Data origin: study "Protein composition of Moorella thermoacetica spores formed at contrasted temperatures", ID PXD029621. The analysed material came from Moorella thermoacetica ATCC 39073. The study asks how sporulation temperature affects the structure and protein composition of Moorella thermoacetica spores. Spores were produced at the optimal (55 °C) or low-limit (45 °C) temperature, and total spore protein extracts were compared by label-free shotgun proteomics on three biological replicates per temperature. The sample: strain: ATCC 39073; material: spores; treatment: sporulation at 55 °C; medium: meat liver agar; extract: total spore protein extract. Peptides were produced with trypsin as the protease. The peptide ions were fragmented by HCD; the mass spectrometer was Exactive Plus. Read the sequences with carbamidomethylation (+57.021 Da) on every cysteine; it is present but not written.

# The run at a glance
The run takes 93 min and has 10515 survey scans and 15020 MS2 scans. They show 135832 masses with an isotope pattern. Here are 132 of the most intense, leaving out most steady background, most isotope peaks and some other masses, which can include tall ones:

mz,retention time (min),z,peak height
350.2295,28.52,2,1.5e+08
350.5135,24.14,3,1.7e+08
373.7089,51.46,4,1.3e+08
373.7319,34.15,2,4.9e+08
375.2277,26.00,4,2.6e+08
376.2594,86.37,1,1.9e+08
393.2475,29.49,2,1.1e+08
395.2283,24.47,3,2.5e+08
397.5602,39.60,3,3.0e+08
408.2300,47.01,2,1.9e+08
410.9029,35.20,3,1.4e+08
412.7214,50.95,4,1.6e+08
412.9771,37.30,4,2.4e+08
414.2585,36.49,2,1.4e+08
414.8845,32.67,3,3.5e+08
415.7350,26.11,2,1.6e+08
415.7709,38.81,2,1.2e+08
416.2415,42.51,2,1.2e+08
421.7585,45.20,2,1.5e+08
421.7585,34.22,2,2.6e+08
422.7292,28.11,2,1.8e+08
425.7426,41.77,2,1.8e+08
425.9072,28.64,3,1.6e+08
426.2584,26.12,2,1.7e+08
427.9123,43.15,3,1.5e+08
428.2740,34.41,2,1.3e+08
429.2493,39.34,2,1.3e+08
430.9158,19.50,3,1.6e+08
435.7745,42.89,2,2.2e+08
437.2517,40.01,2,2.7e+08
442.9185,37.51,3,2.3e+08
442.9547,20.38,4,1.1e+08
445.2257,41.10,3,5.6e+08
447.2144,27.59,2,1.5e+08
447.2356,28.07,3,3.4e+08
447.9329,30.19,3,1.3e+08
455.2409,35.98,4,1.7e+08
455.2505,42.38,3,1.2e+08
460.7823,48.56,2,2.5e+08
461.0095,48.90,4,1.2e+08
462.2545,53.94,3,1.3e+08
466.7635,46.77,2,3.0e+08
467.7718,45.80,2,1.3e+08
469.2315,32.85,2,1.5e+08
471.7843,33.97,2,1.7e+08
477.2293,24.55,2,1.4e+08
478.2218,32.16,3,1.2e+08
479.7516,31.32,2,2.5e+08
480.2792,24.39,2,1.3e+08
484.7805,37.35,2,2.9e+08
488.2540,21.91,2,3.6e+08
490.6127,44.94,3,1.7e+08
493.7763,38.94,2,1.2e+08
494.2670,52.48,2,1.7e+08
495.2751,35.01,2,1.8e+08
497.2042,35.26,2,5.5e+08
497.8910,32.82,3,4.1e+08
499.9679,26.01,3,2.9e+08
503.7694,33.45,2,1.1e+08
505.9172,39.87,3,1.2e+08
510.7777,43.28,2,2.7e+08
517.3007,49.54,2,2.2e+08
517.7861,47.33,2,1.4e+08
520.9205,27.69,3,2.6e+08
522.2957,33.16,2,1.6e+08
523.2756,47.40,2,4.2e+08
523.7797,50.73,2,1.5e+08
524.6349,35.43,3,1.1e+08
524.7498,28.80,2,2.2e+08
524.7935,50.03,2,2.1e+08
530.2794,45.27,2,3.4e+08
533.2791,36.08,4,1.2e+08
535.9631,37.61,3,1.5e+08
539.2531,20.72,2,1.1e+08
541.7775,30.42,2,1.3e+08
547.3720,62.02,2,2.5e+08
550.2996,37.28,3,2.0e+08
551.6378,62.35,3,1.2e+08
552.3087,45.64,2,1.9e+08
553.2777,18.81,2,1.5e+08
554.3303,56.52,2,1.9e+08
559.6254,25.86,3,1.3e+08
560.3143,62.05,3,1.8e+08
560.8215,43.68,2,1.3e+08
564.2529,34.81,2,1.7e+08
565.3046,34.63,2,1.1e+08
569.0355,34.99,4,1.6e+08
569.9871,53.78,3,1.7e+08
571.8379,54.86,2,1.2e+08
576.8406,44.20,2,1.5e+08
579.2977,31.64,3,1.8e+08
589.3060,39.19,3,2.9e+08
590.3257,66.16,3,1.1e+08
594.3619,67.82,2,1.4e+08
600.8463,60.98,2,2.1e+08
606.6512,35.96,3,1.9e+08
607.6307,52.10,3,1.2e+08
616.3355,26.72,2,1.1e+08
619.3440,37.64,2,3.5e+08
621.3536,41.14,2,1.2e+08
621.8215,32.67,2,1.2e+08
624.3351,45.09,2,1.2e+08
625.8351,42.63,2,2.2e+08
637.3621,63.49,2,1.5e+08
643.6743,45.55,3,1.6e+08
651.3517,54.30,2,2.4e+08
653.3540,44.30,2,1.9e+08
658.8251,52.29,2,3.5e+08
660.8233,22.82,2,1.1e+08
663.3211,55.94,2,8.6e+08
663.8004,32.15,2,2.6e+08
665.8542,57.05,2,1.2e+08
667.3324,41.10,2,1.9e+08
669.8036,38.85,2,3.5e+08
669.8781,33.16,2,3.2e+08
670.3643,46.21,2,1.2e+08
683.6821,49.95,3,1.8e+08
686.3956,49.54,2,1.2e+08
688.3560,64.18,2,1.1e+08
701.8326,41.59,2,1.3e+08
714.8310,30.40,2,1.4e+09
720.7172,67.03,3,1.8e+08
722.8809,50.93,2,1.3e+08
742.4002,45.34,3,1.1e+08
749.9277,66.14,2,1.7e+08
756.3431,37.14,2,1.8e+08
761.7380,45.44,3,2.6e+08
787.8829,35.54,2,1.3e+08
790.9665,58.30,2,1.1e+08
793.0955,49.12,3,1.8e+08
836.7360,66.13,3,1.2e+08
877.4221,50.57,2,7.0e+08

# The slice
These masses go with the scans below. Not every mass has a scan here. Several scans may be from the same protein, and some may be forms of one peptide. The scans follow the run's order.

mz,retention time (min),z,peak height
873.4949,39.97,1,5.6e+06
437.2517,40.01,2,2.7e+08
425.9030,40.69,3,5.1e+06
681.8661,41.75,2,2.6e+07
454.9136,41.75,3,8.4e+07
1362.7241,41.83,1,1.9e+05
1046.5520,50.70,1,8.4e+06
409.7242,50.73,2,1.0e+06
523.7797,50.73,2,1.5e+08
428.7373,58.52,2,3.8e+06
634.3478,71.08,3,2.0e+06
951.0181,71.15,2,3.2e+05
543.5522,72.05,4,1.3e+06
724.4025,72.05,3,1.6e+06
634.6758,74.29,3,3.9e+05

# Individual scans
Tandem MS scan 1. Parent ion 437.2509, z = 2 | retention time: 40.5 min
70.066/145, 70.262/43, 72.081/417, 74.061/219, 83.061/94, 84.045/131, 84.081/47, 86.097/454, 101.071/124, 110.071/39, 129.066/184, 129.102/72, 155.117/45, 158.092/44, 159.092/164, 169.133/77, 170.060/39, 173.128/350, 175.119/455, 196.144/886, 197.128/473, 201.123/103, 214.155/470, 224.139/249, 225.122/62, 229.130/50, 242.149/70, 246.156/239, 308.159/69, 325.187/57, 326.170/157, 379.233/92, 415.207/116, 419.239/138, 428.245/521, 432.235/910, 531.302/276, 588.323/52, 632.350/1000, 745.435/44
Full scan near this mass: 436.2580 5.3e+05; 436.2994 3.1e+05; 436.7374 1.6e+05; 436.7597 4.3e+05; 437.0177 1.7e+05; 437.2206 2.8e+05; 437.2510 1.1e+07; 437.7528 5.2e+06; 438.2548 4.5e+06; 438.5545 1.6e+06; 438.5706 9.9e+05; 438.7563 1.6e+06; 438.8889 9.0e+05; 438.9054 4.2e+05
Best match: QITVWAR (prob. 99%)
Source protein: Oxalate oxidoreductase subunit delta (Moth_1593, Q2RI40)
Ions assigned:
632.350 y5
432.235 y3
428.245 parent-H2O++
214.155 a2
175.119 y1
86.097 immonium L/I
72.081 immonium V
173.128 internal TV-CO
531.302 y4
224.139 b2-H2O
246.156 y2
74.061 immonium T
159.092 immonium W
326.170 b3-NH3
84.045 immonium Q-NH3
101.071 a1
415.207 y3-NH3
201.123 internal TV
242.149 b2
225.122 b2-NH3
325.187 b3-H2O
229.130 y2-NH3
745.435 y6
158.092 y1-NH3

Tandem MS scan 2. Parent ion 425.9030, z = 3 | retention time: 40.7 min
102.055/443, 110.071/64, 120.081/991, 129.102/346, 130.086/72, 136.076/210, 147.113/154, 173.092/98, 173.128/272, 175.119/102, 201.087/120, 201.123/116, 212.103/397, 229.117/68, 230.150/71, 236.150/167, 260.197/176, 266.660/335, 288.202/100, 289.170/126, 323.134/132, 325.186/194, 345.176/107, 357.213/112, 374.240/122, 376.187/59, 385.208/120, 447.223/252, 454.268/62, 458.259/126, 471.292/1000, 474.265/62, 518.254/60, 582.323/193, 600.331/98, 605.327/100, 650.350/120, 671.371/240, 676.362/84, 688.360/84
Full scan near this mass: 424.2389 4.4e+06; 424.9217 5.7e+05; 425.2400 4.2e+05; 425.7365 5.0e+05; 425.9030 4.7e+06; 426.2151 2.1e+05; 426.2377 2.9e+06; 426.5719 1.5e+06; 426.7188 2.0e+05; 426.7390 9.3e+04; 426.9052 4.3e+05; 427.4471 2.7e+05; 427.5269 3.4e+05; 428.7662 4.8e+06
Best match: TKDLFAEPNLK (prob. 99%)
Source protein: Oxalate oxidoreductase subunit delta (Moth_1593, Q2RI40)
Ions assigned:
471.292 y4
120.081 immonium F
102.055 immonium E
212.103 internal PN
129.102 y1-H2O
447.223 internal DLFA
671.371 y6
325.186 internal PNL
582.323 y5-H2O
260.197 y2
236.150 y4++
147.113 y1
458.259 b4
374.240 y3
201.087 internal AE
201.123 internal DL-CO
357.213 y3-NH3
345.176 b3
605.327 b5
173.092 b3++
600.331 y5
676.362 b6
130.086 y1-NH3
230.150 b2
229.117 internal DL
454.268 y4-NH3
376.187 internal DLF

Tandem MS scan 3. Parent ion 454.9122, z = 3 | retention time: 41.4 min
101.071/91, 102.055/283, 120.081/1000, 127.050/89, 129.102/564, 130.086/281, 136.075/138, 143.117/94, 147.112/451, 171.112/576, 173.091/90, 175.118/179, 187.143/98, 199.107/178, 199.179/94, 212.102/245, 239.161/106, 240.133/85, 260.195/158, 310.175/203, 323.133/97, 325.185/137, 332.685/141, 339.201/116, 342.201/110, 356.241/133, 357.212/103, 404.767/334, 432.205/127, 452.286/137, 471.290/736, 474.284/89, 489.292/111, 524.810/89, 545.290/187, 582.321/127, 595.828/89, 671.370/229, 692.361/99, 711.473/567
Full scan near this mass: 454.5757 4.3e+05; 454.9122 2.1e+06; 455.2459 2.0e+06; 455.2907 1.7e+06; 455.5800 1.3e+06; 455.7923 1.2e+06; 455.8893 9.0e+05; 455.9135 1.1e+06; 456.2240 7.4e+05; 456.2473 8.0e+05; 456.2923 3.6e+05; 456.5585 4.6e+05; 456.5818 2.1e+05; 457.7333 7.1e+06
Relative to scan 2, this peptide measures about 87.03 Da heavier. Shared peaks include that scan's y1, y2, y4 and y6. Shifted by that mass: scan 2's b3 to 432.205 (b4 here), b4 to 545.290 (b5 here), b5 to 692.361 (b6 here).
Best match: STKDLFAEPNLK (prob. 99%)
Source protein: Oxalate oxidoreductase subunit delta (Moth_1593, Q2RI40)
Ions assigned:
120.081 immonium F
471.290 y4
129.102 y1-H2O
147.112 y1
102.055 immonium E
130.086 y1-NH3
671.370 y6
545.290 b5
260.195 y2
325.185 internal PNL
432.205 b4
582.321 y5-H2O
357.212 y3-NH3
692.361 b6

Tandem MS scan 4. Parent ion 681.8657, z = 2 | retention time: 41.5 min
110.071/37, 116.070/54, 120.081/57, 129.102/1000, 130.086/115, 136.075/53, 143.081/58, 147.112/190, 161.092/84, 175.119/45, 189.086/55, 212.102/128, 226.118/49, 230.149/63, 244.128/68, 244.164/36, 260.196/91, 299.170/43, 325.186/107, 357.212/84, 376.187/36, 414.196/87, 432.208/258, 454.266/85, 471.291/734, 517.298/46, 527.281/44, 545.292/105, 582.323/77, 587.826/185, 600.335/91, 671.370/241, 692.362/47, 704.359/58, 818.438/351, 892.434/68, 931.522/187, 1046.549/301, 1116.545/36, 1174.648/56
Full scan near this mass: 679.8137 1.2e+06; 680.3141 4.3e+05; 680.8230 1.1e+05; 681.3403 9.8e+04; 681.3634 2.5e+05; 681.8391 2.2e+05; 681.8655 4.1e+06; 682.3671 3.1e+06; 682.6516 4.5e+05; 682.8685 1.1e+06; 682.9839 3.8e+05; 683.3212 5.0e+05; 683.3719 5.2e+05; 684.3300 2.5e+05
Same neutral mass as scan 3, at another charge and at about the same time. Shared peaks include that scan's b4, b5, b6, y1, y2, y4 and y6.
Best match: STKDLFAEPNLK (prob. 99%)
Source protein: Oxalate oxidoreductase subunit delta (Moth_1593, Q2RI40)
Ions assigned:
129.102 y1-H2O
471.291 y4
818.438 y7
1046.549 y9
432.208 b4
671.370 y6
147.112 y1
931.522 y8
587.826 y10++
212.102 internal PN
130.086 y1-NH3
325.186 internal PNL
545.292 b5
260.196 y2
600.335 y5
414.196 b4-H2O
454.266 y4-NH3
161.092 a2
357.212 y3-NH3
582.323 y5-H2O
244.128 internal KD
892.434 b8
230.149 internal TK
120.081 immonium F
1174.648 y10
189.086 b2
692.362 b6
517.298 a5
527.281 b5-H2O
299.170 b3-H2O
376.187 internal DLF

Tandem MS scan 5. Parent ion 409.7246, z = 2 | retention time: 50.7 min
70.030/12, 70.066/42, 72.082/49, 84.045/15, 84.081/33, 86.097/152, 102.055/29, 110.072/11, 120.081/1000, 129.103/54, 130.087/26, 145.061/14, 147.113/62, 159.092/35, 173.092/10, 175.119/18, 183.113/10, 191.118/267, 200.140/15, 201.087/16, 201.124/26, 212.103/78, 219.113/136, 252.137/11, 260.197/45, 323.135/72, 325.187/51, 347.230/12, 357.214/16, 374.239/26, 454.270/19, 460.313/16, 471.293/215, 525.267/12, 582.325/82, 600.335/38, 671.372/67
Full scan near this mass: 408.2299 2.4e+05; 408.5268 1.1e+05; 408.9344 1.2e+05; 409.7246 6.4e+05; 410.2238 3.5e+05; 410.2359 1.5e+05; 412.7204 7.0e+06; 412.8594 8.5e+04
Relative to scan 2, this peptide measures about 457.25 Da lighter. The peaks in common include scan 2's y1, y2, y3, y4, y5 and y6. Moved by the same mass: scan 2's b6 to 219.113 (b2 here).
Best match: FAEPNLK (prob. 99%)
Source protein: Oxalate oxidoreductase subunit delta (Moth_1593, Q2RI40)
Ions assigned:
120.081 immonium F
191.118 a2
471.293 y4
86.097 immonium L/I
219.113 b2
582.325 y5-H2O
212.103 internal PN
671.372 y6
147.113 y1
129.103 y1-H2O
325.187 internal PNL
260.197 y2
70.066 immonium P
600.335 y5
84.081 immonium K-NH3
102.055 immonium E
130.087 y1-NH3
374.239 y3
454.270 y4-NH3
201.087 internal AE
357.214 y3-NH3
84.045 immonium E-H2O
173.092 internal AE-CO

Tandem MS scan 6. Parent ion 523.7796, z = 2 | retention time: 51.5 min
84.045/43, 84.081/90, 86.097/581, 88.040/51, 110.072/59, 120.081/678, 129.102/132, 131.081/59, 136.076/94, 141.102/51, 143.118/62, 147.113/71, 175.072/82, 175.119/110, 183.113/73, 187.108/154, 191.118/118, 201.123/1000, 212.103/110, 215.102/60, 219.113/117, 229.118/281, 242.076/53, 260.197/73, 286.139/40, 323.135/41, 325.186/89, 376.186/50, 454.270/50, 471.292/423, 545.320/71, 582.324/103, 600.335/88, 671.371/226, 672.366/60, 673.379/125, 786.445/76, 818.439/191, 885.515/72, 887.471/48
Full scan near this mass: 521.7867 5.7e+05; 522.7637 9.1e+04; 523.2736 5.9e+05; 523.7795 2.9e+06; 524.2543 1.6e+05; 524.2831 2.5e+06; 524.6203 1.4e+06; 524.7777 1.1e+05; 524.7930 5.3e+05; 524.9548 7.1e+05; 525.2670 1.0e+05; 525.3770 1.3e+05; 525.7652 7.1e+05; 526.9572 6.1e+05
Against scan 5, this peptide measures about 228.11 Da heavier. The two peak together, so the shorter may have broken off the longer in the ion source. The peaks in common include that scan's y1, y2, y4, y5 and y6.
Best match: DLFAEPNLK (prob. 99%)
Source protein: Oxalate oxidoreductase subunit delta (Moth_1593, Q2RI40)
Ions assigned:
201.123 a2
120.081 immonium F
86.097 immonium L/I
471.292 y4
229.118 b2
671.371 y6
818.439 y7
129.102 y1-H2O
191.118 internal FA-CO
219.113 internal FA
212.103 internal PN
582.324 y5-H2O
84.081 immonium K-NH3
325.186 internal PNL
600.335 y5
260.197 y2
147.113 y1
88.040 a1
454.270 y4-NH3
376.186 b3
84.045 immonium E-H2O

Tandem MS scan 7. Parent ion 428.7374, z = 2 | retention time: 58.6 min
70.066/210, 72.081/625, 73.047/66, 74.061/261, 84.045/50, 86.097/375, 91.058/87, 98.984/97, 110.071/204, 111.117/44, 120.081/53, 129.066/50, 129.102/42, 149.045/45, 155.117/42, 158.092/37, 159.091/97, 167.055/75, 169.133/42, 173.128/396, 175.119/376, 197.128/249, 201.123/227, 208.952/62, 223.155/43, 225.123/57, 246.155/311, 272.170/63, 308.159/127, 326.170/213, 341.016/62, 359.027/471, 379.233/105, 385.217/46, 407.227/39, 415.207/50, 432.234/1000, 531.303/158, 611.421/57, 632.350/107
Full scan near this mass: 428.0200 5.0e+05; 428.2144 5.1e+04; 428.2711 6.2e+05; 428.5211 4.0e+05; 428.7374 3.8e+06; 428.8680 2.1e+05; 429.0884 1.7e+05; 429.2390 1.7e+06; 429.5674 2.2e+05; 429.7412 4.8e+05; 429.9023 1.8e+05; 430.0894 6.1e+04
Against scan 1, this peptide measures about 17.03 Da lighter. Shared peaks include that scan's y1, y2, y3, y4 and y5. Moved by the same mass: that scan's b2 to 225.123.
Best match: (-17.03)-QITVWAR (prob. 99%)
Source protein: Oxalate oxidoreductase subunit delta (Moth_1593, Q2RI40)
Ions assigned:
432.234 y3
72.081 immonium V
173.128 internal TV-CO
175.119 y1
86.097 immonium L/I
246.155 y2
74.061 immonium T
197.128 a2
201.123 internal TV
326.170 b3
531.303 y4
308.159 b3-H2O
632.350 y5
159.091 immonium W
225.123 b2
84.045 a1
415.207 y3-NH3
407.227 b4-H2O
158.092 y1-NH3

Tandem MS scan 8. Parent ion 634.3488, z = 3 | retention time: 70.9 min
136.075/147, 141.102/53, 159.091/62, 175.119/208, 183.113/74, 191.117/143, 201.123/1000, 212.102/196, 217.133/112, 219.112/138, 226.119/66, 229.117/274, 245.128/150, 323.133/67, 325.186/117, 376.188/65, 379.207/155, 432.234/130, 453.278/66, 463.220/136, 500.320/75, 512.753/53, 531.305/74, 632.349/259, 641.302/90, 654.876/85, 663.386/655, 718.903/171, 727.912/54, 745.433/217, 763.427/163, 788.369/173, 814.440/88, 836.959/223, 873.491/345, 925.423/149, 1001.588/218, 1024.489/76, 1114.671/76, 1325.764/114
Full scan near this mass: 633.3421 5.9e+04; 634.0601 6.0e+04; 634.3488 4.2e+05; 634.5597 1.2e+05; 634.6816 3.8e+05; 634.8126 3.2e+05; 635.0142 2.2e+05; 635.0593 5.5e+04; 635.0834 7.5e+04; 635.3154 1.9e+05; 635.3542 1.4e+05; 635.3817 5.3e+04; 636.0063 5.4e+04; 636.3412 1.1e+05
Compared with scan 6, this peptide measures about 854.48 Da heavier. Shared peaks include scan 6's b2 and b3. Moved by the same mass: scan 6's y1 to 1001.588 (y8 here), y2 to 1114.671 (y9 here), y4 to 1325.764 (y11 here).
Best match: DLFAEPNLKQITVWAR (prob. 99%)
Source protein: Oxalate oxidoreductase subunit delta (Moth_1593, Q2RI40)
Ions assigned:
201.123 a2
663.386 y11++
873.491 y7
229.117 b2
632.349 y5
836.959 y14++
1001.588 y8
745.433 y6
175.119 y1
212.102 internal PN
718.903 y12-H2O++
763.427 y13++
191.117 internal FA-CO
219.112 internal FA
432.234 y3
325.186 internal PNL
1325.764 y11
654.876 y11-NH3++
1114.671 y9
531.305 y4
453.278 internal PNLK
376.188 b3
159.091 immonium W
727.912 y12++

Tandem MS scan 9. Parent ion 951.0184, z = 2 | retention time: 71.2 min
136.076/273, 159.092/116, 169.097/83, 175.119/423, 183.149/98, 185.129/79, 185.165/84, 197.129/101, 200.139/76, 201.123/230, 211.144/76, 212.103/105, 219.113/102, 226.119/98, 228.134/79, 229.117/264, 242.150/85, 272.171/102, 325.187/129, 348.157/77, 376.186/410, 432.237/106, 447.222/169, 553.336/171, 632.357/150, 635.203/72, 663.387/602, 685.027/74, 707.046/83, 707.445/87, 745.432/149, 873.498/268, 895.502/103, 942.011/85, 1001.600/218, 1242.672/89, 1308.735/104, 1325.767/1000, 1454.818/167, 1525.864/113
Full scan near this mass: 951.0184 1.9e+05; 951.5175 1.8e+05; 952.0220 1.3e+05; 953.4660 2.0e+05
The same neutral mass as scan 8, at another charge and at about the same time. Recurring here: scan 8's y1, y3, y5, y6, y7, y8, y11 and y11++.
Best match: DLFAEPNLKQITVWAR (prob. 99%)
Source protein: Oxalate oxidoreductase subunit delta (Moth_1593, Q2RI40)
Ions assigned:
1325.767 y11
663.387 y11++
175.119 y1
376.186 b3
873.498 y7
229.117 b2
201.123 a2
1001.600 y8
447.222 b4
1454.818 y12
632.357 y5
745.432 y6
325.187 internal PNL
159.092 immonium W
1525.864 y13
432.237 y3
212.103 internal PN
1308.735 y11-NH3
219.113 internal FA
242.150 internal QI
942.011 parent-H2O++
228.134 internal NL
348.157 internal FAE
200.139 internal NL-CO

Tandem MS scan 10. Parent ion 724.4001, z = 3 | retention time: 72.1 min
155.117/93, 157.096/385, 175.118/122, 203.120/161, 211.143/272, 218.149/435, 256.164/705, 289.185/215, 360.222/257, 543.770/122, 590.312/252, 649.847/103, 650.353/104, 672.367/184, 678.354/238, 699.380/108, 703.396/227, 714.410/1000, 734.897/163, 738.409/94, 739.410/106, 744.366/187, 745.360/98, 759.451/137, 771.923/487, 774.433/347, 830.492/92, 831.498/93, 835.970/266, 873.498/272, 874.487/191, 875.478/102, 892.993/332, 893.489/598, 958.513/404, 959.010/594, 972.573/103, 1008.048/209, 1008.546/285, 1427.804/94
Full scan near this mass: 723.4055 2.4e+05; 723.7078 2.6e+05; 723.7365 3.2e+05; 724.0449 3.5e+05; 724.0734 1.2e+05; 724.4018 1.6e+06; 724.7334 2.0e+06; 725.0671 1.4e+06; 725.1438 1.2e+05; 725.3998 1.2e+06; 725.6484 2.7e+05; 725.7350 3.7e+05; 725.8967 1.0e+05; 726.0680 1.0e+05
Best match: GVVMNKDARDIVVALTEAAAK (prob. 99%)
Source protein: Oxalate oxidoreductase subunit delta (Moth_1593, Q2RI40)
Ions assigned:
714.410 y14++
256.164 b3
893.489 y17++ isotope
959.010 y18++ isotope
771.923 y15++
218.149 y2
958.513 y18++
157.096 b2
774.433 y8
892.993 y17++
1008.546 y19++ isotope
873.498 y9
835.970 y16++
360.222 y4
590.312 y6
703.396 y7
289.185 y3
1008.048 y19++
744.366 b7
672.367 y19+++
734.897 b14++
543.770 b10++
699.380 b13++
650.353 b12++ isotope
649.847 b12++
972.573 y10
1427.804 y14

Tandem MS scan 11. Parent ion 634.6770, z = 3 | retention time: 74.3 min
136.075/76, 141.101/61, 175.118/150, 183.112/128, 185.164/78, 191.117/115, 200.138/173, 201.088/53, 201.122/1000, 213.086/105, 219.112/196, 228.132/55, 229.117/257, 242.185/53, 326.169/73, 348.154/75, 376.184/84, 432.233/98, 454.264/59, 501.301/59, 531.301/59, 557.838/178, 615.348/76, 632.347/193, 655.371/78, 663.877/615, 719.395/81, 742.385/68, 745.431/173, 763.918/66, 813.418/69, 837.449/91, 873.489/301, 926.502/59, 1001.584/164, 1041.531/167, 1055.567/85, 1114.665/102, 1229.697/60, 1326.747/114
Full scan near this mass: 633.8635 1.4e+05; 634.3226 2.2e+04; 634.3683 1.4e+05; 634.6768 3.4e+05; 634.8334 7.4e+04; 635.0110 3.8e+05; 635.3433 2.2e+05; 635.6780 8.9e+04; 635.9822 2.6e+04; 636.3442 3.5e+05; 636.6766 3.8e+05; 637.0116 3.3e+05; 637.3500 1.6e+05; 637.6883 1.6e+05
Compared with scan 8, this peptide measures about 0.98 Da heavier. The peaks in common include scan 8's y1, y3, y4, y5, y6, y7, y8 and y9. Moved by the same mass, divided by the ion's charge: that scan's y11 to 1326.747, y11++ to 663.877, y13++ to 763.918, y14++ to 837.449.
Best match: DLFAEPN(+0.98)LKQITVWAR (prob. 99%)
Source protein: Oxalate oxidoreductase subunit delta (Moth_1593, Q2RI40)
Ions assigned:
201.122 a2
663.877 y11++
873.489 y7
229.117 b2
219.112 internal FA
632.347 y5
557.838 y9++
745.431 y6
1001.584 y8
175.118 y1
191.117 internal FA-CO
1326.747 y11
213.086 internal PN(+0.98)
1114.665 y9
432.233 y3
837.449 y14++
376.184 b3
719.395 y12-H2O++
615.348 y10++
348.154 internal FAE
326.169 internal PN(+0.98)L
763.918 y13++
1229.697 y10
531.301 y4
454.264 internal PN(+0.98)LK
201.088 internal AE
242.185 internal LK

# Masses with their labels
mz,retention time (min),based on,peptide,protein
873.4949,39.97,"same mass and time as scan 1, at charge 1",QITVWAR,Moth_1593
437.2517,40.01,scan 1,QITVWAR,Moth_1593
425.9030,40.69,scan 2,TKDLFAEPNLK,Moth_1593
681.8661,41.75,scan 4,STKDLFAEPNLK,Moth_1593
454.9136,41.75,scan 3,STKDLFAEPNLK,Moth_1593
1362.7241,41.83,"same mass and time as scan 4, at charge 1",STKDLFAEPNLK,Moth_1593
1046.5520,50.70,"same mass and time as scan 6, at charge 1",DLFAEPNLK,Moth_1593
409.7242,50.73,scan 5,FAEPNLK,Moth_1593
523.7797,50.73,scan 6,DLFAEPNLK,Moth_1593
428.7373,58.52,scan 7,(-17.03)-QITVWAR,Moth_1593
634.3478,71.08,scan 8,DLFAEPNLKQITVWAR,Moth_1593
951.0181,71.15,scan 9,DLFAEPNLKQITVWAR,Moth_1593
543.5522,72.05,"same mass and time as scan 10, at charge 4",GVVMNKDARDIVVALTEAAAK,Moth_1593
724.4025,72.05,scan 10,GVVMNKDARDIVVALTEAAAK,Moth_1593
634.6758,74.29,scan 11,DLFAEPN(+0.98)LKQITVWAR,Moth_1593

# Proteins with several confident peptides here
- Scans 1, 2, 3, 4, 5, 6, 7, 8, 9, 10 and 11: 7 peptides of Oxalate oxidoreductase subunit delta (Moth_1593, Q2RI40). These scans cover residues 2-41 of its 315 residues.